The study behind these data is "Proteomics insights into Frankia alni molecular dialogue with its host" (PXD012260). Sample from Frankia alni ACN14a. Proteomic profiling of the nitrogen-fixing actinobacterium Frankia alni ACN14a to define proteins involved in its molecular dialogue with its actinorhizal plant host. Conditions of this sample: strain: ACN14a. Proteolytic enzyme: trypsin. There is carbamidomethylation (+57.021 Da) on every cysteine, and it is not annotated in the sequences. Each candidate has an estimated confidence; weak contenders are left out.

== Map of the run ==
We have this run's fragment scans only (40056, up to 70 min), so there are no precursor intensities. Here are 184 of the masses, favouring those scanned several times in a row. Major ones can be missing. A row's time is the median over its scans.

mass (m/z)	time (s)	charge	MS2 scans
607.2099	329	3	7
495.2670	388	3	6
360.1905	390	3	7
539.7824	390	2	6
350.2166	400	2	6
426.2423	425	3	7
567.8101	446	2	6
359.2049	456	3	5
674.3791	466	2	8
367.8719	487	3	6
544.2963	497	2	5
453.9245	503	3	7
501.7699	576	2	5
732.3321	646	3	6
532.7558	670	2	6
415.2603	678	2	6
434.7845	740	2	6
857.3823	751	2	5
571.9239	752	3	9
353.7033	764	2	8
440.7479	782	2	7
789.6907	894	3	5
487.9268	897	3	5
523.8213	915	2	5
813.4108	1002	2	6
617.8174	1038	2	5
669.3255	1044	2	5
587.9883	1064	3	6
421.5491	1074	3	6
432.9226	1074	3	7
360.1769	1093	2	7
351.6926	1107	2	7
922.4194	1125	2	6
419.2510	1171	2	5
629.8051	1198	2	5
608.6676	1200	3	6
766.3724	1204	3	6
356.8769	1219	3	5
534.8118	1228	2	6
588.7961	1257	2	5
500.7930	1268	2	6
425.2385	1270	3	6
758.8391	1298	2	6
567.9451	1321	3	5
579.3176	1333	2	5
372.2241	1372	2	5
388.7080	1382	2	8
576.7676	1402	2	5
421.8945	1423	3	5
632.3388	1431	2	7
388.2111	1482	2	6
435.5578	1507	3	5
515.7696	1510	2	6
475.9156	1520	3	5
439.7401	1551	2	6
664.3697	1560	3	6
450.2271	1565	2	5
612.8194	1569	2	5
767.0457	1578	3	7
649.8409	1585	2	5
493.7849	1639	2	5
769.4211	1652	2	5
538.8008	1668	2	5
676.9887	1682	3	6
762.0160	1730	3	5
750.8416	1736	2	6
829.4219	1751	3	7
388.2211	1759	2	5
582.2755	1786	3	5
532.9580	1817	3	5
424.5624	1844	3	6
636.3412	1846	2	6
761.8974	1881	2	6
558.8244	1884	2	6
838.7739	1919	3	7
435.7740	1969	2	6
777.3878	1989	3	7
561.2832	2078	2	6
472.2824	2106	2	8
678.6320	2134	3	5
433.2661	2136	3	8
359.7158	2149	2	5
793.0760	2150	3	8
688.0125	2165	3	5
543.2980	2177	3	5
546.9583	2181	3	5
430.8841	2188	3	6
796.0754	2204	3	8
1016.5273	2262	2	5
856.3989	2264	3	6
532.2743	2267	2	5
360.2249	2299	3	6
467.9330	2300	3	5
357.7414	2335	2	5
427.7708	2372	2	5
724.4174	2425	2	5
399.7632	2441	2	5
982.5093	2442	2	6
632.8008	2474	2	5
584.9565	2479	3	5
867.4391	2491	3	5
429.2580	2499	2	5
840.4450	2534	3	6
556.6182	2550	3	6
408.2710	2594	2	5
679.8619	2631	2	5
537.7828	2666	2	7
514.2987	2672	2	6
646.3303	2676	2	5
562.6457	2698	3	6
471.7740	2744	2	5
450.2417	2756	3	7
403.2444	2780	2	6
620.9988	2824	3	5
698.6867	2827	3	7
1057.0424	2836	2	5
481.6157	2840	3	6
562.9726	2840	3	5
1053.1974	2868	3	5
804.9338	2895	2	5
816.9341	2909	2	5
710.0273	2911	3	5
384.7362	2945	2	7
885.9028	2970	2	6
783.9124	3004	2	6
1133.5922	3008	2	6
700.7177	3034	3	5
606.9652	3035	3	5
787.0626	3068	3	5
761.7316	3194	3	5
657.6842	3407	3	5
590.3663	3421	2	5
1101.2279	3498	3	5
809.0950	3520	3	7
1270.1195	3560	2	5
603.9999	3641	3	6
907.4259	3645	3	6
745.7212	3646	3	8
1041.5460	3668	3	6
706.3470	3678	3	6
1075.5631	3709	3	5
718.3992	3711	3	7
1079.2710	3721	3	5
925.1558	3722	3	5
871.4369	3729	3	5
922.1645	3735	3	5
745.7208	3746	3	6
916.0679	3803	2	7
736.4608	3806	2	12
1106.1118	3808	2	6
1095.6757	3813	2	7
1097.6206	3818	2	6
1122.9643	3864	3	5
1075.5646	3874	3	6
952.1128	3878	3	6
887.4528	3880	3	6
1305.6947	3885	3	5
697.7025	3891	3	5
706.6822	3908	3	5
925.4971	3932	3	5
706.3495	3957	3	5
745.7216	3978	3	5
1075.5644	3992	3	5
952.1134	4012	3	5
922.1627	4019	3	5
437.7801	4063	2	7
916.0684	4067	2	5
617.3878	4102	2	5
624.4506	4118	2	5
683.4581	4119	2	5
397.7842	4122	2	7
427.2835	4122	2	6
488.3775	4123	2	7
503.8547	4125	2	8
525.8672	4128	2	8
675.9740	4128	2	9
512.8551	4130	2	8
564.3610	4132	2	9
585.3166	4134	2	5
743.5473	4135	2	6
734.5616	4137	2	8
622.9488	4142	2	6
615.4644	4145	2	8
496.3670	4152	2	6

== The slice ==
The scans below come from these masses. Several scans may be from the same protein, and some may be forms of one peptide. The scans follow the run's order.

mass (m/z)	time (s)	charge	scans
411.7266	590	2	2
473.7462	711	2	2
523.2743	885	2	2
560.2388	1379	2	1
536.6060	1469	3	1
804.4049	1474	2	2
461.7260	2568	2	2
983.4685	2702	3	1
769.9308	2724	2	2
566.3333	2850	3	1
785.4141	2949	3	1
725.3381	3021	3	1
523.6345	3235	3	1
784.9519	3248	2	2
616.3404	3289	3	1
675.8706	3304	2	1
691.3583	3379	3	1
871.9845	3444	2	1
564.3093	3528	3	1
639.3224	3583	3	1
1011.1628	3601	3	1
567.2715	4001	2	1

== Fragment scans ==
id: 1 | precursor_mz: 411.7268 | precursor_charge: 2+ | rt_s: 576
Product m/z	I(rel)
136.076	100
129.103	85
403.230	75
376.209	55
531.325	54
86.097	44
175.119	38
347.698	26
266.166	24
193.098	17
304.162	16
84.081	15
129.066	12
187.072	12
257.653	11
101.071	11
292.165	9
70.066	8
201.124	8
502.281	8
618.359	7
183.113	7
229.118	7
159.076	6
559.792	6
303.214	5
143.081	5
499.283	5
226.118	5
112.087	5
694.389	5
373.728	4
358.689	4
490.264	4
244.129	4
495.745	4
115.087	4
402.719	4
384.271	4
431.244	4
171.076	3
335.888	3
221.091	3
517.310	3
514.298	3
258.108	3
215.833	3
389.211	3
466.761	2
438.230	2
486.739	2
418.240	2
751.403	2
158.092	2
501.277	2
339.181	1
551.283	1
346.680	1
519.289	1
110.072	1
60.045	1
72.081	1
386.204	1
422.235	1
Annotation: {"y(1) +R": 175.12, "y(2) +E": 304.16, "y(3) +V": 403.23, "y(4) +K": 531.33, "y(4)^2": 266.17, "y(5) +Y": 694.39, "y(5)^2": 347.70, "y(6) +G": 751.40, "y(6)^2": 376.21, "b(2) +AG": 129.07, "b(5) +YKV": 519.29, "y(1)-NH3": 158.09, "y(3)-NH3": 386.20, "y(4)-NH3": 514.30, "y(4)-NH3^2": 257.65, "y(5)-NH3^2": 339.18, "b(5)-H2O": 501.28, "a(2)": 101.07, "precursor-H2O^2": 402.72, "internal GY-CO": 193.10, "internal VE-CO": 201.12, "internal GY": 221.09, "internal VE": 229.12, "internal YK": 292.17, "imm. V": 72.08, "imm. K-NH3": 84.08, "imm. R-NH3": 112.09, "imm. Y": 136.08}
Possible sequences: {"AGYKVER": "99%"}
Source protein: Amino acid ABC transporter amino acid-binding protein (FRAAL6729, Q0RB36)

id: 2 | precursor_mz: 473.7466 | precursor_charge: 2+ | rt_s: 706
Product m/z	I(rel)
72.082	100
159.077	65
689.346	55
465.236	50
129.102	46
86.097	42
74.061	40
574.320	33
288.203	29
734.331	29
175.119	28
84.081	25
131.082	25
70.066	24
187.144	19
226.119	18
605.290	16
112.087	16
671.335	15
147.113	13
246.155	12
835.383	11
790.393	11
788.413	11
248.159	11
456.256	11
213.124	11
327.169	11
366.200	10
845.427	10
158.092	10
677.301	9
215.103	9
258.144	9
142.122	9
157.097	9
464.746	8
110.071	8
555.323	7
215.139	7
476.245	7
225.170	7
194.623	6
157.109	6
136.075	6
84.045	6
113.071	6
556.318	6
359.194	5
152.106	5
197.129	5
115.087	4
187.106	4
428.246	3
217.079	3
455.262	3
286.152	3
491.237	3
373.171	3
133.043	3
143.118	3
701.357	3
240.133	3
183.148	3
Annotation: {"y(1) +K": 147.11, "y(2) +T": 248.16, "y(5) +TPQ": 574.32, "y(6) +D": 689.35, "y(7) +V": 788.41, "y(8) +G": 845.43, "b(2) +TG": 159.08, "b(3) +V": 258.14, "b(4) +D": 373.17, "y(1)-H2O": 129.10, "y(3)-NH3": 359.19, "y(4)-H2O": 455.26, "y(6)-H2O": 671.34, "b(3)-H2O": 240.13, "a(1)": 74.06, "a(2)": 131.08, "precursor-H2O^2": 464.75, "precursor-NH3^2": 465.24, "internal GV": 157.10, "internal VD-CO": 187.11, "internal VD": 215.10, "internal PQ": 226.12, "internal TPQ": 327.17, "imm. P": 70.07, "imm. V": 72.08, "imm. Q-NH3": 84.05, "imm. K-NH3": 84.08}
Possible sequences: {"TGVDTPQTK": "99%"}
Source protein: Amino acid ABC transporter amino acid-binding protein (FRAAL6729, Q0RB36)
Looks chimeric with: LTEEETAR (2+, m/z 474.73): y(1) 175.12, b(2) 215.14, y(2) 246.16, y(4) 476.25, y(5) 605.29, y(6) 734.33, y(7) 835.38

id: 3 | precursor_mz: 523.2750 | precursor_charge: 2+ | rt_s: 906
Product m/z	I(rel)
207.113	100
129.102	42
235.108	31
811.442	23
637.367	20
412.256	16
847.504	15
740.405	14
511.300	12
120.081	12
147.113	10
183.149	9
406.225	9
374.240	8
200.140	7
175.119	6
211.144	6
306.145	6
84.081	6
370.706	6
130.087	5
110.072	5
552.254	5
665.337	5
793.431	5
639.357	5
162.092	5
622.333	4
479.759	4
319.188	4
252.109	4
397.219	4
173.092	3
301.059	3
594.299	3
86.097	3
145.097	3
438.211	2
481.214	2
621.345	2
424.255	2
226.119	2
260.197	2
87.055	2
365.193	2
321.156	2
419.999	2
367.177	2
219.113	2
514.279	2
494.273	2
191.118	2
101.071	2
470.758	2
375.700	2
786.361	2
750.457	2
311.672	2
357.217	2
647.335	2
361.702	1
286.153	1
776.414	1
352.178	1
Annotation: {"y(1) +K": 147.11, "y(2) +L": 260.20, "y(3) +N": 374.24, "y(4) +H": 511.30, "y(5) +Q": 639.36, "y(6) +T": 740.41, "y(6)^2": 370.71, "y(7) +A": 811.44, "y(7)^2": 406.23, "y(8)^2 +F": 479.76, "b(2) +SF": 235.11, "b(3) +A": 306.15, "y(1)-H2O": 129.10, "y(1)-NH3": 130.09, "y(3)-NH3": 357.22, "y(4)-NH3": 494.27, "y(5)-NH3": 622.33, "y(5)-NH3^2": 311.67, "y(6)-H2O^2": 361.70, "y(7)-H2O": 793.43, "y(7)-H2O^2": 397.22, "y(8)-H2O^2": 470.76, "a(2)": 207.11, "internal AT-CO": 145.10, "internal AT": 173.09, "internal FA-CO": 191.12, "internal FA": 219.11, "internal HN": 252.11, "internal HNL": 365.19, "internal ATQH": 438.21, "internal TQHN": 481.21, "imm. K-NH3": 84.08, "imm. L/I": 86.10, "imm. N": 87.06, "imm. Q": 101.07, "imm. H": 110.07, "imm. F": 120.08}
Possible sequences: {"SFATQHNLK": "99%"}
Source protein: Amino acid ABC transporter amino acid-binding protein (FRAAL6729, Q0RB36)

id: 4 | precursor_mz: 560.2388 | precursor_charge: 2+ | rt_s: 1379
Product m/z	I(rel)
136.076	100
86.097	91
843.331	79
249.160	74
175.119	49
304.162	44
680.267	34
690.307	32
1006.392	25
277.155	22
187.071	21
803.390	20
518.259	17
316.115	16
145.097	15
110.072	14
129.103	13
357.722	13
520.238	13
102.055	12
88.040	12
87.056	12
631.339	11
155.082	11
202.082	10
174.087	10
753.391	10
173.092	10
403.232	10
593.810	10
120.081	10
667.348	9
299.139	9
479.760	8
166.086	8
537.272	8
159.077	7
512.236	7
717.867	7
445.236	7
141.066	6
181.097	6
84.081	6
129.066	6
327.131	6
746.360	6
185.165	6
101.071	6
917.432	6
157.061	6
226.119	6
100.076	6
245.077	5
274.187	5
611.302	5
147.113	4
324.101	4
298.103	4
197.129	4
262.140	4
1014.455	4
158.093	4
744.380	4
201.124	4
Annotation: {"y(1) +R": 175.12, "y(2) +E": 304.16, "y(4) +TD": 520.24, "y(5) +C": 680.27, "y(6) +Y": 843.33, "y(7) +Y": 1006.39, "b(2) +IY": 277.16, "y(1)-NH3": 158.09, "a(2)": 249.16, "internal DE": 245.08, "internal YY-CO": 299.14, "internal YC": 324.10, "internal YY": 327.13, "imm. L/I": 86.10, "imm. D": 88.04, "imm. E": 102.06, "imm. Y": 136.08}
Possible sequences: {"IYYCTDER": "90%"}
Source protein: Isochorismatase-like domain-containing protein (FRAAL3166, Q0RKZ5)
Looks chimeric with: ADEIGDDEVR (2+, m/z 559.75): b(2) 187.07, y(2) 274.19, b(3) 316.12, y(3) 403.23, y(4) 518.26, y(6) 690.31, y(7) 803.39

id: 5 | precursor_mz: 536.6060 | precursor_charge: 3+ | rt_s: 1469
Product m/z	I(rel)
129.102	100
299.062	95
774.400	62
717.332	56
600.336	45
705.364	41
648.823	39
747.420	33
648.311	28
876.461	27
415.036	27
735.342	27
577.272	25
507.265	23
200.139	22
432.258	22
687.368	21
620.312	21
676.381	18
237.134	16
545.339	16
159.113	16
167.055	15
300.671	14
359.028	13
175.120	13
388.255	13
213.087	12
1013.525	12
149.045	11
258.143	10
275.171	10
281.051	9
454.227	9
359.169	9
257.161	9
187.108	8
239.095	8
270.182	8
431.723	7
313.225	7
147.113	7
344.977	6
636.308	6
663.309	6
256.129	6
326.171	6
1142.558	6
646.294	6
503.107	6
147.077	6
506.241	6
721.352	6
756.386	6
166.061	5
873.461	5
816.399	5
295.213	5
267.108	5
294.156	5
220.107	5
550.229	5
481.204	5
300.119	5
Annotation: {"y(1) +K": 147.11, "y(2) +Q": 275.17, "y(3) +L": 388.26, "y(5) +PD": 600.34, "y(5)^2": 300.67, "y(6) +S": 687.37, "y(7) +S": 774.40, "y(8) +V": 873.46, "b(2) +VH": 237.13, "b(3) +G": 294.16, "b(5) +PD": 506.24, "b(6) +A": 577.27, "b(7) +A": 648.31, "b(8) +S": 735.34, "y(1)-H2O": 129.10, "y(2)-H2O": 257.16, "y(2)-NH3": 258.14, "y(7)-H2O": 756.39, "y(10)-H2O": 1013.53, "y(10)-H2O^2": 507.27, "y(13)-H2O^2": 648.82, "b(8)-H2O": 717.33, "b(8)-H2O^2": 359.17, "b(9)-H2O": 816.40, "a(7)": 620.31, "internal SV-CO": 159.11, "internal SV": 187.11, "internal PD": 213.09, "internal SPD": 300.12, "internal PDL": 326.17, "internal PDLQ": 454.23}
Possible sequences: {"VHGPDAASVSSPDLQK": "99%"}
Source protein: Amino acid ABC transporter amino acid-binding protein (FRAAL6729, Q0RB36)
Looks chimeric with: AKLGPEHEAMIGTVR (3+, m/z 536.96): y(1) 175.12, b(2) 200.14, b(3) 313.23, y(4) 432.26, y(5) 545.34, y(6) 676.38, y(7) 747.42, y(8) 876.46, y(10) 1142.56

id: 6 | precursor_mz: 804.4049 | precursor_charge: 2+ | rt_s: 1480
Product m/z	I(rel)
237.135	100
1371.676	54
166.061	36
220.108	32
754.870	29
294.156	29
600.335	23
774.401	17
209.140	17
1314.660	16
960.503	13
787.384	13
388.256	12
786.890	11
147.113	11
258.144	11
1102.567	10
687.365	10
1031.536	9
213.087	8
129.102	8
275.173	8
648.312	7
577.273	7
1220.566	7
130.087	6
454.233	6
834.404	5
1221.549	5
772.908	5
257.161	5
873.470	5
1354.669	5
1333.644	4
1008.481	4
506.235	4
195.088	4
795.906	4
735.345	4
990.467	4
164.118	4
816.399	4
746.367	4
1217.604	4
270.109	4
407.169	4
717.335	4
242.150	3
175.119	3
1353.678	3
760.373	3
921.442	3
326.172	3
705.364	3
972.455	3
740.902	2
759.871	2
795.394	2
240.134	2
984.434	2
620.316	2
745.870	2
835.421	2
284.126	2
The same neutral mass as scan 5, at another charge and at about the same time. Recurring here: scan 5's b(8), y(1), y(2), y(3), y(5), y(6), y(7) and y(8).
Annotation: {"y(1) +K": 147.11, "y(2) +Q": 275.17, "y(3) +L": 388.26, "y(5) +PD": 600.34, "y(6) +S": 687.37, "y(7) +S": 774.40, "y(8) +V": 873.47, "y(9) +S": 960.50, "y(10) +A": 1031.54, "y(11) +A": 1102.57, "y(12) +D": 1217.60, "y(13) +P": 1314.66, "y(14) +G": 1371.68, "y(15)^2 +H": 754.87, "b(2) +VH": 237.14, "b(3) +G": 294.16, "b(5) +PD": 506.24, "b(6) +A": 577.27, "b(7) +A": 648.31, "b(8) +S": 735.35, "b(9) +V": 834.40, "b(10) +S": 921.44, "b(11) +S": 1008.48, "b(13) +PD": 1220.57, "b(14) +L": 1333.64, "y(1)-H2O": 129.10, "y(1)-NH3": 130.09, "y(2)-H2O": 257.16, "y(2)-NH3": 258.14, "y(14)-H2O": 1353.68, "y(15)-H2O^2": 745.87, "y(15)-NH3^2": 746.37, "b(8)-H2O": 717.34, "b(9)-H2O": 816.40, "b(11)-H2O": 990.47, "a(2)": 209.14, "a(7)": 620.32, "precursor-H2O^2": 795.39, "internal HG": 195.09, "internal PD": 213.09, "internal LQ": 242.15, "internal GPD": 270.11, "internal PDA": 284.13, "internal PDL": 326.17, "internal HGPD": 407.17, "internal PDLQ": 454.23, "y(14)-H2O iso1": 1354.67}
Possible sequences: {"VHGPDAASVSSPDLQK": "99%"}
Source protein: Amino acid ABC transporter amino acid-binding protein (FRAAL6729, Q0RB36)

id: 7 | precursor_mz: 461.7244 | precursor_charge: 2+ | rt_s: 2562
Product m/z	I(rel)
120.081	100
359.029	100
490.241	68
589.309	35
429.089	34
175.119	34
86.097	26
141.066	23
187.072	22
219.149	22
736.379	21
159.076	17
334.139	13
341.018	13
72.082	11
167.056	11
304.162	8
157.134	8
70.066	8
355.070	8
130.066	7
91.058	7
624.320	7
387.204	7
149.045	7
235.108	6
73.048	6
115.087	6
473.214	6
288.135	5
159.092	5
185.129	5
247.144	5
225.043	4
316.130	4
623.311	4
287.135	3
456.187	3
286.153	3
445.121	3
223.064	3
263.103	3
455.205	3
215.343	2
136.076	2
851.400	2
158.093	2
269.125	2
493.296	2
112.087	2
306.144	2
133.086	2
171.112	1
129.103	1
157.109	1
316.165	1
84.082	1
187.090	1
Annotation: {"y(1) +R": 175.12, "y(2) +E": 304.16, "y(3) +W": 490.24, "y(4) +V": 589.31, "y(5) +F": 736.38, "y(6) +D": 851.40, "b(2) +AD": 187.07, "b(3) +F": 334.14, "y(1)-H2O": 157.11, "y(1)-NH3": 158.09, "y(2)-H2O": 286.15, "y(2)-NH3": 287.14, "y(3)-NH3": 473.21, "b(3)-H2O": 316.13, "a(2)": 159.08, "a(3)": 306.14, "internal FV-CO": 219.15, "internal DF-CO": 235.11, "internal FV": 247.14, "internal DF": 263.10, "imm. V": 72.08, "imm. R-NH3": 112.09, "imm. F": 120.08, "imm. W": 159.09}
Possible sequences: {"ADFVWER": "99%"}
Source protein: Amidohydrolase-related domain-containing protein (FRAAL3525, Q0RJZ2)

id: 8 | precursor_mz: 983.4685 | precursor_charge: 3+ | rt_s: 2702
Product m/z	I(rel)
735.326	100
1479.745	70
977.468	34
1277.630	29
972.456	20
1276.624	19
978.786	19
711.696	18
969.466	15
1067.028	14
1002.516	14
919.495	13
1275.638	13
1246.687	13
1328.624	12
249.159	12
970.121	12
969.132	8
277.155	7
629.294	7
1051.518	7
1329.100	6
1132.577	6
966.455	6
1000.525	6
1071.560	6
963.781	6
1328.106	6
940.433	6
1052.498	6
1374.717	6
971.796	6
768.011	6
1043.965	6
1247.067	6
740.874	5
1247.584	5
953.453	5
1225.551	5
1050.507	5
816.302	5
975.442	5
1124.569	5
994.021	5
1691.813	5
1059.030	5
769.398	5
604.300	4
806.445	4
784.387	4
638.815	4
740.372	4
Annotation: {"y(8)": 1000.53, "y(9) +A": 1071.56, "y(11) +GF": 1275.64, "y(13) +GF": 1479.75, "y(13)^2": 740.37, "y(15) +PD": 1691.81, "y(17)^2 +RR": 1002.52, "y(18)^2 +E": 1067.03, "y(19)^2 +D": 1124.57, "b(2) +IY": 277.16, "b(9)^2": 629.29, "b(11)^2 +PD": 735.33, "y(17)-NH3^2": 994.02, "y(22)-NH3^2": 1328.11, "a(2)": 249.16, "precursor-H2O^3": 977.47, "y(13)^2 iso1": 740.87}
Possible sequences: {"IYYCTDERRPDGFGFAHNTFVNLR": "90%"}
Source protein: Isochorismatase-like domain-containing protein (FRAAL3166, Q0RKZ5)

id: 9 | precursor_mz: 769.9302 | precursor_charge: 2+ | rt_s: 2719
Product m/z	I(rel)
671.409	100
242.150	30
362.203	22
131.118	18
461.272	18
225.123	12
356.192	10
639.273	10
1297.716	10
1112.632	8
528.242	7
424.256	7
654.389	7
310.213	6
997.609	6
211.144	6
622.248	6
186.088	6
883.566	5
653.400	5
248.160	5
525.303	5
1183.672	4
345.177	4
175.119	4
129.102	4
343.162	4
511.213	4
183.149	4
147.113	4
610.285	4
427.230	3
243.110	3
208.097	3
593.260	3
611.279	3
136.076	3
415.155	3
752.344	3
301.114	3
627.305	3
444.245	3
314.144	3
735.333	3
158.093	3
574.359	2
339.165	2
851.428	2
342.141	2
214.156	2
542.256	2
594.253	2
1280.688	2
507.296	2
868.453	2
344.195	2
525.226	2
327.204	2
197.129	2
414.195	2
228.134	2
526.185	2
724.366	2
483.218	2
Annotation: {"y(1) +K": 147.11, "y(2) +T": 248.16, "y(3) +N": 362.20, "y(4) +V": 461.27, "y(5) +I": 574.36, "y(6) +P": 671.41, "y(8) +LV": 883.57, "y(9) +N": 997.61, "y(10) +D": 1112.63, "y(11) +A": 1183.67, "y(12) +N": 1297.72, "b(2) +LQ": 242.15, "b(3) +N": 356.19, "b(4) +A": 427.23, "b(5) +D": 542.26, "b(8) +NLV": 868.45, "y(1)-H2O": 129.10, "y(3)-H2O": 344.20, "y(3)-NH3": 345.18, "y(4)-NH3": 444.25, "y(6)-H2O": 653.40, "y(6)-NH3": 654.39, "y(12)-NH3": 1280.69, "b(2)-NH3": 225.12, "b(3)-NH3": 339.17, "b(5)-NH3": 525.23, "b(6)-NH3": 639.27, "b(8)-NH3": 851.43, "a(2)": 214.16, "internal NA-CO": 158.09, "internal PI-CO": 183.15, "internal NA": 186.09, "internal VP": 197.13, "internal PI": 211.14, "internal NL": 228.13, "internal QN": 243.11, "internal NAD": 301.11, "internal LVP": 310.21, "internal QNA": 314.14, "internal NLV": 327.20, "internal DNL": 343.16, "internal NADN": 415.16, "internal NLVP": 424.26, "internal PIVNT": 525.30}
Possible sequences: {"LQNADNLVPIVNTK": "99%"}
Source protein: Amino acid ABC transporter amino acid-binding protein (FRAAL6729, Q0RB36)

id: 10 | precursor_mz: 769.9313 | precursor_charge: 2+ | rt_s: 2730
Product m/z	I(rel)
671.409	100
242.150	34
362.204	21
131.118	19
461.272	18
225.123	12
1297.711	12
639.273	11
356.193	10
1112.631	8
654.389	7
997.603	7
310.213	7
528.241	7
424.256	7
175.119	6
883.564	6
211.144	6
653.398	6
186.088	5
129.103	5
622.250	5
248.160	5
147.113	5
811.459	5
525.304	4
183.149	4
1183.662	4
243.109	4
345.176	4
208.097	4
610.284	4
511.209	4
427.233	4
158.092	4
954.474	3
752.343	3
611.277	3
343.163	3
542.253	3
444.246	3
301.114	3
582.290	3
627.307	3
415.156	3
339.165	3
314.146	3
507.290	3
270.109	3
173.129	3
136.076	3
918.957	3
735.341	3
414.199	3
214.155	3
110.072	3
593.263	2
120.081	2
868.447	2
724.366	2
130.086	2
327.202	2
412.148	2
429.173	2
The same precursor as scan 9 and at about the same time. Shared peaks include that scan's y(3), y(4), y(6), y(8), y(9), y(10), y(11) and y(12).
Annotation: {"y(1) +K": 147.11, "y(2) +T": 248.16, "y(3) +N": 362.20, "y(4) +V": 461.27, "y(6) +PI": 671.41, "y(8) +LV": 883.56, "y(9) +N": 997.60, "y(10) +D": 1112.63, "y(11) +A": 1183.66, "y(12) +N": 1297.71, "b(2) +LQ": 242.15, "b(3) +N": 356.19, "b(4) +A": 427.23, "b(5) +D": 542.25, "b(8) +NLV": 868.45, "y(1)-H2O": 129.10, "y(1)-NH3": 130.09, "y(3)-NH3": 345.18, "y(4)-NH3": 444.25, "y(6)-H2O": 653.40, "b(2)-NH3": 225.12, "b(3)-NH3": 339.17, "b(6)-NH3": 639.27, "a(2)": 214.16, "internal NA-CO": 158.09, "internal PI-CO": 183.15, "internal NA": 186.09, "internal PI": 211.14, "internal QN": 243.11, "internal NAD": 301.11, "internal LVP": 310.21, "internal QNA": 314.15, "internal NLV": 327.20, "internal DNL": 343.16, "internal ADNL": 414.20, "internal NADN": 415.16, "internal NLVP": 424.26, "internal QNAD": 429.17, "internal PIVNT": 525.30}
Possible sequences: {"LQNADNLVPIVNTK": "99%"}
Source protein: Amino acid ABC transporter amino acid-binding protein (FRAAL6729, Q0RB36)

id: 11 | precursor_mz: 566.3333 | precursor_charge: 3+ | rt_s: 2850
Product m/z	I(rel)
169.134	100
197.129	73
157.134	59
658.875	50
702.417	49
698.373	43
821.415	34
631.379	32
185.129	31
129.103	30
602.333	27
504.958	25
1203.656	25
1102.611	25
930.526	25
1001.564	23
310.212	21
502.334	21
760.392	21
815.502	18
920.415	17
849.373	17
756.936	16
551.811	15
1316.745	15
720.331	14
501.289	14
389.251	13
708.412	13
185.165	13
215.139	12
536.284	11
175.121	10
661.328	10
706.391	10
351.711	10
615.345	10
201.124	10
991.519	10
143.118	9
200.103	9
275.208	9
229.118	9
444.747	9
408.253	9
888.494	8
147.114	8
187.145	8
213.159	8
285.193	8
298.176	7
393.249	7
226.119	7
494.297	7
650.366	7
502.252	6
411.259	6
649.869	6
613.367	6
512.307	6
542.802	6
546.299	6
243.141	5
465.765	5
Annotation: {"y(1) +K": 147.11, "y(2) +K": 275.21, "y(3) +N": 389.25, "y(4) +L": 502.33, "y(5) +E": 631.38, "y(6) +A": 702.42, "y(6)^2": 351.71, "y(7) +L": 815.50, "y(7)^2": 408.25, "y(8) +D": 930.53, "y(8)^2": 465.77, "y(9) +A": 1001.56, "y(9)^2": 501.29, "y(10) +T": 1102.61, "y(10)^2": 551.81, "y(11) +T": 1203.66, "y(11)^2": 602.33, "y(12) +L": 1316.75, "y(12)^2": 658.88, "y(13)^2 +V": 708.41, "y(14)^2 +P": 756.94, "y(14)^3": 504.96, "b(2) +LA": 185.13, "y(1)-H2O": 129.10, "y(5)-H2O": 613.37, "y(10)-H2O^2": 542.80, "y(12)-H2O^2": 649.87, "y(12)-NH3^2": 650.37, "a(2)": 157.13, "internal PV-CO": 169.13, "internal VL-CO": 185.17, "internal LT-CO": 187.15, "internal PV": 197.13, "internal DL-CO": 201.12, "internal VL": 213.16, "internal LT": 215.14, "internal DL": 229.12, "internal PVL": 310.21, "internal PVLT": 411.26, "internal PVLTT": 512.31}
Possible sequences: {"LAPVLTTADLAELNKK": "99%"}
Source protein: Amino acid ABC transporter amino acid-binding protein (FRAAL6729, Q0RB36)
Looks chimeric with: AAGIDAVVFDR (2+, m/z 567.30): y(1) 175.12, b(3) 200.10, y(4) 536.28, y(6) 706.39, y(7) 821.42, y(9) 991.52

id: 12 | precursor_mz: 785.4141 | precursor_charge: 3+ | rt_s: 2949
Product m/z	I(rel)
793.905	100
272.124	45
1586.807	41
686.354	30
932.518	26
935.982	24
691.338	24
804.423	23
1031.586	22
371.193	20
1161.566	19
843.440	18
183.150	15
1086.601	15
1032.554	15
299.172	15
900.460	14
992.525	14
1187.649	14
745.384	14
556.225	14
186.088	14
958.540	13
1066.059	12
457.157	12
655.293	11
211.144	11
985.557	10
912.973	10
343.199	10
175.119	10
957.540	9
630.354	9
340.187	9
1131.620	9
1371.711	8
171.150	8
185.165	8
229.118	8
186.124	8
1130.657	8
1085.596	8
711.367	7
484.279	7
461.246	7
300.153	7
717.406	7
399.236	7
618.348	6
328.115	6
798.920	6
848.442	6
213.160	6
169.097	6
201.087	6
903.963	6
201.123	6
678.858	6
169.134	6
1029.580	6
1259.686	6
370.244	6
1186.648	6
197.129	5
Annotation: {"y(1) +R": 175.12, "y(4) +TNA": 461.25, "y(6) +TE": 691.34, "y(7) +I": 804.42, "y(8) +K": 932.52, "y(9) +V": 1031.59, "y(10) +V": 1130.66, "y(11)^2 +E": 630.35, "y(13)^2 +DD": 745.38, "y(14) +P": 1586.81, "y(14)^2": 793.91, "y(15)^2 +V": 843.44, "y(16)^2 +N": 900.46, "y(17)^2 +A": 935.98, "y(18)^2 +L": 992.53, "b(3) +AAE": 272.12, "b(4) +V": 371.19, "b(5) +L": 484.28, "y(12)-H2O^2": 678.86, "a(4)": 343.20, "internal VP-CO": 169.13, "internal VL-CO": 185.17, "internal AN": 186.09, "internal VP": 197.13, "internal AE": 201.09, "internal EV-CO": 201.12, "internal VL": 213.16, "internal EV": 229.12, "internal LAN": 299.17, "internal AEV": 300.15, "internal PDD": 328.12, "internal PDDE": 457.16, "internal PDDEV": 556.23, "internal PDDEVV": 655.29}
Possible sequences: {"AAEVLANVPDDEVVKITETNAR": "99%"}
Source protein: Amidohydrolase-related domain-containing protein (FRAAL3525, Q0RJZ2)

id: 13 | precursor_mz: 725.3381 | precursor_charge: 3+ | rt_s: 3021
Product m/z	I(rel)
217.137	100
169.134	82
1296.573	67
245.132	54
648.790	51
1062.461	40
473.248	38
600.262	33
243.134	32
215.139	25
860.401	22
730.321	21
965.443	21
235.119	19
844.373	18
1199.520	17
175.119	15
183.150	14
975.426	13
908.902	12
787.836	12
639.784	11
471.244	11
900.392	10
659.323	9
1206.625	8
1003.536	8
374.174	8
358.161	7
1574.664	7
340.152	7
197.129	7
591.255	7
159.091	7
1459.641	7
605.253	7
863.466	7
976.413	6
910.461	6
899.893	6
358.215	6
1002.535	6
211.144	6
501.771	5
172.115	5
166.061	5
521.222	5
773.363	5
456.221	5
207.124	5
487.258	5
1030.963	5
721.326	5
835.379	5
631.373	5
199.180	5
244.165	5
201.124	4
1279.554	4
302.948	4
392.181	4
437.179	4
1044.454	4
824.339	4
Annotation: {"y(1) +R": 175.12, "y(4) +PNS": 473.25, "y(5) +W": 659.32, "y(6) +N": 773.36, "y(7) +S": 860.40, "y(8) +D": 975.43, "y(9) +S": 1062.46, "y(10) +H": 1199.52, "y(10)^2": 600.26, "y(11) +P": 1296.57, "y(11)^2": 648.79, "y(12) +Y": 1459.64, "y(12)^2": 730.32, "y(13) +D": 1574.66, "y(13)^2": 787.84, "y(14)^2 +I": 844.37, "y(15)^2 +E": 908.90, "y(16)^2 +L": 965.44, "y(17)^2 +M": 1030.96, "b(2) +IM": 245.13, "b(3) +L": 358.22, "b(4) +E": 487.26, "y(4)-NH3": 456.22, "y(9)-H2O": 1044.45, "y(10)-H2O^2": 591.26, "y(11)-NH3": 1279.55, "y(11)-H2O^2": 639.78, "y(14)-H2O^2": 835.38, "y(15)-NH3^2": 900.39, "a(2)": 217.14, "internal PH-CO": 207.12, "internal LE-CO": 215.14, "internal PH": 235.12, "internal LE": 243.13, "internal EID-H2O": 340.15, "internal EID": 358.16, "internal MLE": 374.17, "internal IDY": 392.18, "internal PHSD": 437.18, "internal LEID": 471.24, "internal EIDY": 521.22, "imm. W": 159.09}
Possible sequences: {"IMLEIDYPHSDSNWPNSR": "99%"}
Source protein: Amidohydrolase-related domain-containing protein (FRAAL3525, Q0RJZ2)

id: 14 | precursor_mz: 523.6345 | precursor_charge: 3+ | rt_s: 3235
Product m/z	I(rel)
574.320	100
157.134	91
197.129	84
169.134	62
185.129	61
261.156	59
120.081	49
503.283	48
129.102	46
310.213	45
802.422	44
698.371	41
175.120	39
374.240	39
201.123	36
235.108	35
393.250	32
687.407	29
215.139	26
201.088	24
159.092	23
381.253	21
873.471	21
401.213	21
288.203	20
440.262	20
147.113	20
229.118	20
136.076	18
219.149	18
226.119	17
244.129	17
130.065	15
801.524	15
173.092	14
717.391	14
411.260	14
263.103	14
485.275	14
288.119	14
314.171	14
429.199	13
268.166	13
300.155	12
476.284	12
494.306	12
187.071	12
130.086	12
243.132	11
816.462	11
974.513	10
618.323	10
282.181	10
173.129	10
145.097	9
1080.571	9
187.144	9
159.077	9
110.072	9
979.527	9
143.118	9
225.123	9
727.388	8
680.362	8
Compared with scan 11, this peptide measures about 128.10 Da lighter. Shared peaks include that scan's b(2) and y(1). Shifted by that mass: scan 11's y(3) to 261.16 (y(2) here), y(4) to 374.24 (y(3) here), y(5) to 503.28 (y(4) here), y(6) to 574.32 (y(5) here), y(7) to 687.41 (y(6) here).
Annotation: {"y(1) +K": 147.11, "y(2) +N": 261.16, "y(3) +L": 374.24, "y(4) +E": 503.28, "y(5) +A": 574.32, "y(6) +L": 687.41, "y(7) +D": 802.42, "y(8) +A": 873.47, "y(9) +T": 974.51, "b(2) +LA": 185.13, "b(3) +P": 282.18, "b(4) +V": 381.25, "y(1)-H2O": 129.10, "y(1)-NH3": 130.09, "y(2)-NH3": 244.13, "y(4)-H2O": 485.28, "a(2)": 157.13, "internal APV": 268.17, "internal TAD": 288.12, "internal ADL": 300.16, "internal PVL": 310.21, "internal LAE": 314.17, "internal PVLT": 411.26, "internal DLAE": 429.20}
Possible sequences: {"LAPVLTTADLAELNK": "99%"}
Source protein: Amino acid ABC transporter amino acid-binding protein (FRAAL6729, Q0RB36)

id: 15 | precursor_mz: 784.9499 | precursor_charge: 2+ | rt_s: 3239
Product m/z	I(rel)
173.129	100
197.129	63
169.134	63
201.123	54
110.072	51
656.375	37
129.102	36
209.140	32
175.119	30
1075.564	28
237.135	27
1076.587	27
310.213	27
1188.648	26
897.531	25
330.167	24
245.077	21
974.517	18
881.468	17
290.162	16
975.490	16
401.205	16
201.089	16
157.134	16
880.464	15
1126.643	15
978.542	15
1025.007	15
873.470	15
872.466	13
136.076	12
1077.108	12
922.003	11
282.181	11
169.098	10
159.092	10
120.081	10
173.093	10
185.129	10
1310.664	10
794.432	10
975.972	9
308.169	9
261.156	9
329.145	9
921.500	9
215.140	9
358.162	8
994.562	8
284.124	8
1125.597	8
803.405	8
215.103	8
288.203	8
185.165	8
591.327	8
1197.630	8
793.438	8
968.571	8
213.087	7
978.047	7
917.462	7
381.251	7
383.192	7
The same neutral mass as scan 14, at another charge and at about the same time. Recurring here: that scan's b(2), b(3), b(4), y(2), y(8) and y(9).
Annotation: {"y(2) +NK": 261.16, "y(8)": 873.47, "y(9) +T": 974.52, "y(10) +T": 1075.56, "y(11) +L": 1188.65, "b(2) +LA": 185.13, "b(3) +P": 282.18, "b(4) +V": 381.25, "y(1)-H2O": 129.10, "a(2)": 157.13}
Possible sequences: {"LAPVLTTADLAELNK": "90%"}
Source protein: Amino acid ABC transporter amino acid-binding protein (FRAAL6729, Q0RB36)

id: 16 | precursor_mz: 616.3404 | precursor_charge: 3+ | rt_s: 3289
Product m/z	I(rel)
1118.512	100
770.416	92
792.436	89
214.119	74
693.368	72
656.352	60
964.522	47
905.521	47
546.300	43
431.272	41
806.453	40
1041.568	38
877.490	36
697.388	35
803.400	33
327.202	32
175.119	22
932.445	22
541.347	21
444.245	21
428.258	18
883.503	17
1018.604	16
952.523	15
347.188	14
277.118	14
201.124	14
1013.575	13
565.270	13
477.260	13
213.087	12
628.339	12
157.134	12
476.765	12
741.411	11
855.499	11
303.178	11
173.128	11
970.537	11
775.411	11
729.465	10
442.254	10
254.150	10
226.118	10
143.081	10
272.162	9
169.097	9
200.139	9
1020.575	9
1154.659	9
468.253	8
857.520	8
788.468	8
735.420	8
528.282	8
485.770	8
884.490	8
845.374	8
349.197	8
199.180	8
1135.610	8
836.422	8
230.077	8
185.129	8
Annotation: {"y(4)": 431.27, "y(5) +D": 546.30, "y(6) +F": 693.37, "y(6)^2": 347.19, "y(7) +L": 806.45, "y(8) +A": 877.49, "y(9) +S": 964.52, "b(4)": 428.26, "b(5) +L": 541.35, "b(7) +DN": 770.42, "b(8) +L": 883.50, "b(8)^2": 442.25, "b(9) +S": 970.54, "b(9)^2": 485.77, "b(10) +A": 1041.57, "b(11) +L": 1154.66, "b(9)-H2O": 952.52, "b(9)-H2O^2": 476.77, "b(9)-NH3^2": 477.26, "a(10)": 1013.58, "internal TGL-H2O": 254.15, "internal TGL": 272.16}
Possible sequences: {"RTGLLDNLSALFDAGRK": "99%"}
Source protein: Isochorismatase-like domain-containing protein (FRAAL3166, Q0RKZ5)
Looks chimeric with: VNLIGSFNVIR (2+, m/z 616.36): y(1) 175.12, b(2) 214.12, b(3) 327.20, y(6) 735.42, y(7) 792.44, y(8) 905.52, y(9) 1018.60

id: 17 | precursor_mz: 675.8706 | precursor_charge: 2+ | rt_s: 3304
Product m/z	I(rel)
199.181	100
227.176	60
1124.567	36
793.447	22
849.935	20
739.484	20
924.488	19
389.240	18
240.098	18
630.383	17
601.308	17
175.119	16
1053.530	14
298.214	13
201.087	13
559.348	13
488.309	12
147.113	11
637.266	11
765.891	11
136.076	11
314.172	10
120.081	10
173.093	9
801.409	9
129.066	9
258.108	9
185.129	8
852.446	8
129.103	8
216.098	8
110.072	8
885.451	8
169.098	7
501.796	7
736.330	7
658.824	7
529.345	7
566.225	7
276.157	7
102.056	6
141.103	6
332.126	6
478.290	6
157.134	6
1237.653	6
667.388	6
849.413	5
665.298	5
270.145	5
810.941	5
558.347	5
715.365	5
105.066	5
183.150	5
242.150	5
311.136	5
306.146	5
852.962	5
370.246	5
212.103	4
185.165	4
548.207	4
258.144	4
Annotation: {"y(1) +K": 147.11, "y(2) +E": 276.16, "y(3) +L": 389.24, "y(4) +V": 488.31, "y(5) +A": 559.35, "y(6) +A": 630.38, "y(7) +Y": 793.45, "y(8) +M": 924.49, "y(9) +E": 1053.53, "y(10) +A": 1124.57, "y(11) +L": 1237.65, "b(2) +IL": 227.18, "b(3) +A": 298.21, "y(1)-H2O": 129.10, "y(2)-H2O": 258.14, "a(2)": 199.18, "internal LA-CO": 157.13, "internal AE-CO": 173.09, "internal LA": 185.13, "internal AE": 201.09, "internal AAV": 242.15, "internal YAA": 306.15, "internal LAE": 314.17, "internal AEM": 332.13, "imm. E": 102.06, "imm. Y": 136.08}
Possible sequences: {"ILAEMYAAVLEK": "99%"}
Source protein: Amino acid ABC transporter amino acid-binding protein (FRAAL6729, Q0RB36)

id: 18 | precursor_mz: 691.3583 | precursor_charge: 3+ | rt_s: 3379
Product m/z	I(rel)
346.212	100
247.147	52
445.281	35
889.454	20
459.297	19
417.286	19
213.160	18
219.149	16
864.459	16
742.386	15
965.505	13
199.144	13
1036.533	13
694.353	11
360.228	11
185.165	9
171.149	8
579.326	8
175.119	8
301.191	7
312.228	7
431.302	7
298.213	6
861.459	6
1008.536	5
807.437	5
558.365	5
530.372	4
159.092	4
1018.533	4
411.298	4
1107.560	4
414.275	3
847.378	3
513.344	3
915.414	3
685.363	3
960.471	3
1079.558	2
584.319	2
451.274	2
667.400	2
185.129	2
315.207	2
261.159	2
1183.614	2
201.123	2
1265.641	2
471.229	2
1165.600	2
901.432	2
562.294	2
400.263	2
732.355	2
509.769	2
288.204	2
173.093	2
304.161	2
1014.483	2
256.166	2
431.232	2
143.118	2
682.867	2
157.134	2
Annotation: {"y(1) +R": 175.12, "y(2) +L": 288.20, "y(4) +QY": 579.33, "y(5) +D": 694.35, "y(6) +L": 807.44, "y(7) +G": 864.46, "y(8) +T": 965.51, "y(10) +FA": 1183.61, "b(4)": 471.23, "b(5) +L": 584.32, "b(6) +T": 685.36, "b(7) +G": 742.39, "b(8) +F": 889.45, "b(10) +FA": 1107.56, "b(12) +TG": 1265.64, "y(4)-NH3": 562.29, "y(9)-H2O": 1018.53, "y(10)-H2O": 1165.60, "a(8)": 861.46, "a(10)": 1079.56, "precursor^2": 1036.53}
Possible sequences: {"REQGLTGFFATGLDQYLR": "99%"}
Source protein: Isochorismatase-like domain-containing protein (FRAAL3166, Q0RKZ5)

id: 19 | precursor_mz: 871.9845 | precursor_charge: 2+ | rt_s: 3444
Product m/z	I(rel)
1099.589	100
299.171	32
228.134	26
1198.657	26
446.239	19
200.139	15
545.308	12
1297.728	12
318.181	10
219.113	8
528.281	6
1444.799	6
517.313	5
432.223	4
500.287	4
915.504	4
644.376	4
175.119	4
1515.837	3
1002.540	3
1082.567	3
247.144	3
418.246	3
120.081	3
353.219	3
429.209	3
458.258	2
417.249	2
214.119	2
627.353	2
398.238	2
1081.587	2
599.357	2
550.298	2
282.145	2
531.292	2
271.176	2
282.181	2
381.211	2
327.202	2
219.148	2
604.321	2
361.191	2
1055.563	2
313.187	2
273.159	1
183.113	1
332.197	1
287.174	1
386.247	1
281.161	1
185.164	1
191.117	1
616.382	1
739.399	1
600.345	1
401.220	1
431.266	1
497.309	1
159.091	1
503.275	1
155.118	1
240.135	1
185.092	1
Annotation: {"y(1) +R": 175.12, "y(4) +AAW": 503.28, "y(5) +T": 604.32, "y(8) +PTI": 915.50, "y(8)^2": 458.26, "y(9) +S": 1002.54, "y(10) +P": 1099.59, "y(10)^2": 550.30, "y(11) +V": 1198.66, "y(12) +V": 1297.73, "y(13) +F": 1444.80, "y(14) +A": 1515.84, "b(2) +NI": 228.13, "b(3) +A": 299.17, "b(4) +F": 446.24, "b(5) +V": 545.31, "b(6) +V": 644.38, "y(10)-H2O": 1081.59, "y(10)-NH3": 1082.57, "b(3)-H2O": 281.16, "b(3)-NH3": 282.15, "b(4)-NH3": 429.21, "b(5)-NH3": 528.28, "b(6)-NH3": 627.35, "a(2)": 200.14, "a(3)": 271.18, "a(4)": 418.25, "a(5)": 517.31, "a(6)": 616.38, "internal PS": 185.09, "internal AF-CO": 191.12, "internal AF": 219.11, "internal FV-CO": 219.15, "internal FV": 247.14, "internal AFV": 318.18, "internal IAF": 332.20, "internal VPSP": 381.21, "internal AFVV": 417.25, "internal IAFV": 431.27, "imm. F": 120.08, "imm. W": 159.09}
Possible sequences: {"NIAFVVPSPTITAAWR": "99%"}
Source protein: Isochorismatase-like domain-containing protein (FRAAL3166, Q0RKZ5)

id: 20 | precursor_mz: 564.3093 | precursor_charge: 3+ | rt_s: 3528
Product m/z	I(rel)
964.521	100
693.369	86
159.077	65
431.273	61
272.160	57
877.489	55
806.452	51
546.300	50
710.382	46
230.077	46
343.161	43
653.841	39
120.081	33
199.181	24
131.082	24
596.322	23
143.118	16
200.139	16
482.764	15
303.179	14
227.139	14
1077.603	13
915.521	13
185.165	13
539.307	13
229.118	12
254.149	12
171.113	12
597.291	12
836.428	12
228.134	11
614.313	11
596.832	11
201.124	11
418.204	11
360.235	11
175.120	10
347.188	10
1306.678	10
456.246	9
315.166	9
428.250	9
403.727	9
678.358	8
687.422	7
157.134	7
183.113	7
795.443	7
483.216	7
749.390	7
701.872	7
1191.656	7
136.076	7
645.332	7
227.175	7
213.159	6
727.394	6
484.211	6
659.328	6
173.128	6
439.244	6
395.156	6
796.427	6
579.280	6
Compared with scan 16, the neutral mass is about 156.09 Da lighter. Recurring here: that scan's y(4), y(5), y(6), y(6)^2, y(7), y(8) and y(9). Moved by the same mass: that scan's b(4) to 272.16 (b(3) here), b(7) to 614.31 (b(6) here), b(8) to 727.39 (b(7) here).
Annotation: {"y(3) +GRK": 360.24, "y(4) +A": 431.27, "y(5) +D": 546.30, "y(6) +F": 693.37, "y(6)^2": 347.19, "y(7) +L": 806.45, "y(7)^2": 403.73, "y(8) +A": 877.49, "y(8)^2": 439.24, "y(9) +S": 964.52, "y(9)^2": 482.76, "y(10) +L": 1077.60, "y(10)^2": 539.31, "y(11) +N": 1191.66, "y(11)^2": 596.32, "y(12) +D": 1306.68, "y(12)^2": 653.84, "y(13)^2 +L": 710.38, "y(15)^2 +GL": 795.44, "b(2) +TG": 159.08, "b(3) +L": 272.16, "b(6) +LDN": 614.31, "b(7) +L": 727.39, "y(12)-NH3^2": 645.33, "y(13)-NH3^2": 701.87, "b(3)-H2O": 254.15, "b(6)-NH3": 597.29, "b(8)-H2O": 796.43, "a(2)": 131.08, "internal GL-CO": 143.12, "internal GL": 171.11, "internal LS-CO": 173.13, "internal LS-H2O": 183.11, "internal LL-CO": 199.18, "internal NL-CO": 200.14, "internal LS": 201.12, "internal LL": 227.18, "internal NL": 228.13, "internal LD": 229.12, "internal DN": 230.08, "internal NLS": 315.17, "internal LDN": 343.16, "internal LLDN": 456.25, "imm. F": 120.08}
Possible sequences: {"TGLLDNLSALFDAGRK": "99%"}
Source protein: Isochorismatase-like domain-containing protein (FRAAL3166, Q0RKZ5)

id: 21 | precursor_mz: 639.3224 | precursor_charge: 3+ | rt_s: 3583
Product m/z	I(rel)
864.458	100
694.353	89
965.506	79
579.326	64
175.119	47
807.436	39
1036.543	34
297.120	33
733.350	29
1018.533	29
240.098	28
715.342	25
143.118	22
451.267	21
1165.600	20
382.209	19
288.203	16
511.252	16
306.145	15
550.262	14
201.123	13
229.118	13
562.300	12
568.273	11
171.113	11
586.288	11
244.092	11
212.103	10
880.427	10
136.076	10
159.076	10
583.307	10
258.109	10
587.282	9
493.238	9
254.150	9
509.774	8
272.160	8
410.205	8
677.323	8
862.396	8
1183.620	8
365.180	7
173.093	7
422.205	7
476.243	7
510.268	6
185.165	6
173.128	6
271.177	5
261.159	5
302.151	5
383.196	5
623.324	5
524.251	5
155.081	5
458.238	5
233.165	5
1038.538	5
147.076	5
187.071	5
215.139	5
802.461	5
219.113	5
Against scan 18, the neutral mass is about 156.11 Da lighter. The peaks in common include scan 18's y(1), y(2), y(4), y(5), y(6), y(7), y(8) and y(10). Shifted by that mass: scan 18's b(7) to 586.29 (b(6) here), b(8) to 733.35 (b(7) here).
Annotation: {"y(1) +R": 175.12, "y(2) +L": 288.20, "y(3) +Y": 451.27, "y(4) +Q": 579.33, "y(5) +D": 694.35, "y(6) +L": 807.44, "y(7) +G": 864.46, "y(8) +T": 965.51, "y(9) +A": 1036.54, "y(10) +F": 1183.62, "b(2) +EQ": 258.11, "b(6)": 586.29, "b(7) +F": 733.35, "b(8) +F": 880.43, "y(2)-NH3": 271.18, "y(4)-NH3": 562.30, "y(5)-NH3": 677.32, "y(9)-H2O": 1018.53, "y(9)-H2O^2": 509.77, "y(10)-H2O": 1165.60, "y(10)-H2O^2": 583.31, "b(2)-H2O": 240.10, "b(3)-H2O": 297.12, "b(4)-H2O": 410.21, "b(5)-H2O": 511.25, "b(6)-H2O": 568.27, "b(7)-H2O": 715.34, "internal GL-CO": 143.12, "internal AT-H2O": 155.08, "internal TG": 159.08, "internal GL": 171.11, "internal AT": 173.09, "internal LD-CO": 201.12, "internal LT": 215.14, "internal FA": 219.11, "internal LD": 229.12, "internal DQ": 244.09, "internal GLT-H2O": 254.15, "internal GLT": 272.16, "internal TGF": 306.15, "imm. Y": 136.08}
Possible sequences: {"EQGLTGFFATGLDQYLR": "99%"}
Source protein: Isochorismatase-like domain-containing protein (FRAAL3166, Q0RKZ5)

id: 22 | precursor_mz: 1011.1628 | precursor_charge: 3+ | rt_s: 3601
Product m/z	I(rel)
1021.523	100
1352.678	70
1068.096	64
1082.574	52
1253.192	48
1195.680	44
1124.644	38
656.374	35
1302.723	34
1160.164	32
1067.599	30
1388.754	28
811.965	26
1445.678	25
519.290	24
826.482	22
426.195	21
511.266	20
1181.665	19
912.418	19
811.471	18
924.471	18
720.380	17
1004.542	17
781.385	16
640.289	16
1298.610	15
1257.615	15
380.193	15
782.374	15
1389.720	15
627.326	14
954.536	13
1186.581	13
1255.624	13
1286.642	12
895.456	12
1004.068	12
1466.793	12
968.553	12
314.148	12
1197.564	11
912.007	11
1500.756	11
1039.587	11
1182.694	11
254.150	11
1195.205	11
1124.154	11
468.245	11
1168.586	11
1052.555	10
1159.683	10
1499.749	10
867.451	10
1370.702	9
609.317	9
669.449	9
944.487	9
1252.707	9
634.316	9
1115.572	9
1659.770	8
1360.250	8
Annotation: {"y(7)": 720.38, "y(8) +F": 867.45, "y(9) +G": 924.47, "y(10) +P": 1021.52, "y(10)^2": 511.27, "y(11) +F": 1168.59, "y(12) +S": 1255.62, "y(13) +P": 1352.68, "y(14) +F": 1499.75, "y(15) +C": 1659.77, "b(11)": 1186.58, "b(12) +A": 1257.62, "b(13) +L": 1370.70, "y(14) iso1": 1500.76}
Possible sequences: {"VKDMDLDGIQAALCFPSFPGFGGGVFQR selected as M+2": "90%"}
Source protein: Amidohydrolase-related domain-containing protein (FRAAL3525, Q0RJZ2)

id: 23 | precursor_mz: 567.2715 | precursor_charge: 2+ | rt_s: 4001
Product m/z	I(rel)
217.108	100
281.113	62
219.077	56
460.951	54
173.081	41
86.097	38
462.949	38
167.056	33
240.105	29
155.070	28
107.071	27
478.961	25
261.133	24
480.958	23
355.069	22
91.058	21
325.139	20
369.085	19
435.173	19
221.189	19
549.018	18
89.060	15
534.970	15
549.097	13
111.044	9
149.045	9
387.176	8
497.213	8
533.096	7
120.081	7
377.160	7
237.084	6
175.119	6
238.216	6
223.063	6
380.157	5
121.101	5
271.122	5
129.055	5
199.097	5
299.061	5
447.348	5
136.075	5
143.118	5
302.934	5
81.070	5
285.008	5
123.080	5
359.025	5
Annotation: nothing assigned
Possible sequences: not identified

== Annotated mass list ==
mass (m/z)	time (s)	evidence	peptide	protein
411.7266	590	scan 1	AGYKVER	Amino acid ABC transporter amino acid-binding protein (Q0RB36)
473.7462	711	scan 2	TGVDTPQTK	Amino acid ABC transporter amino acid-binding protein (Q0RB36)
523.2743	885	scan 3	SFATQHNLK	Amino acid ABC transporter amino acid-binding protein (Q0RB36)
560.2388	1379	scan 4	IYYCTDER	Isochorismatase-like domain-containing protein (Q0RKZ5)
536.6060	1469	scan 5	VHGPDAASVSSPDLQK	Amino acid ABC transporter amino acid-binding protein (Q0RB36)
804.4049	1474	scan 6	VHGPDAASVSSPDLQK	Amino acid ABC transporter amino acid-binding protein (Q0RB36)
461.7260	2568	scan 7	ADFVWER	Amidohydrolase-related domain-containing protein (Q0RJZ2)
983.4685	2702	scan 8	IYYCTDERRPDGFGFAHNTFVNLR	Isochorismatase-like domain-containing protein (Q0RKZ5)
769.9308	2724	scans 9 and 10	LQNADNLVPIVNTK	Amino acid ABC transporter amino acid-binding protein (Q0RB36)
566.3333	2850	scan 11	LAPVLTTADLAELNKK	Amino acid ABC transporter amino acid-binding protein (Q0RB36)
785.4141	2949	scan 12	AAEVLANVPDDEVVKITETNAR	Amidohydrolase-related domain-containing protein (Q0RJZ2)
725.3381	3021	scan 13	IMLEIDYPHSDSNWPNSR	Amidohydrolase-related domain-containing protein (Q0RJZ2)
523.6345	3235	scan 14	LAPVLTTADLAELNK	Amino acid ABC transporter amino acid-binding protein (Q0RB36)
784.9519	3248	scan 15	LAPVLTTADLAELNK	Amino acid ABC transporter amino acid-binding protein (Q0RB36)
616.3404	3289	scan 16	RTGLLDNLSALFDAGRK	Isochorismatase-like domain-containing protein (Q0RKZ5)
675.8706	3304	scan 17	ILAEMYAAVLEK	Amino acid ABC transporter amino acid-binding protein (Q0RB36)
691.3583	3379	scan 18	REQGLTGFFATGLDQYLR	Isochorismatase-like domain-containing protein (Q0RKZ5)
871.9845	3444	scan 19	NIAFVVPSPTITAAWR	Isochorismatase-like domain-containing protein (Q0RKZ5)
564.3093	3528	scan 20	TGLLDNLSALFDAGRK	Isochorismatase-like domain-containing protein (Q0RKZ5)
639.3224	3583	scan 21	EQGLTGFFATGLDQYLR	Isochorismatase-like domain-containing protein (Q0RKZ5)
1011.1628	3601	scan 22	VKDMDLDGIQAALCFPSFPGFGGGVFQR selected as M+2	Amidohydrolase-related domain-containing protein (Q0RJZ2)
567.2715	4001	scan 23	unlabelled	-

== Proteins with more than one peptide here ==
- Scans 1, 2, 3, 5, 6, 9, 10, 11, 14, 15 and 17: 8 peptides of Amino acid ABC transporter amino acid-binding protein (FRAAL6729, Q0RB36). These scans cover residues 54-72, 108-123, 156-164, 208-216, 250-263 and 276-291 of its 314 residues.
- Scans 4, 8, 16, 18, 19, 20 and 21: 7 peptides of Isochorismatase-like domain-containing protein (FRAAL3166, Q0RKZ5). These scans cover residues 48-64, 69-92, 121-138 and 195-210 of its 210 residues.
- Scans 7, 12, 13 and 22: 4 peptides of Amidohydrolase-related domain-containing protein (FRAAL3525, Q0RJZ2). These scans cover residues 112-139, 312-318, 361-378 and 381-402 of its 411 residues.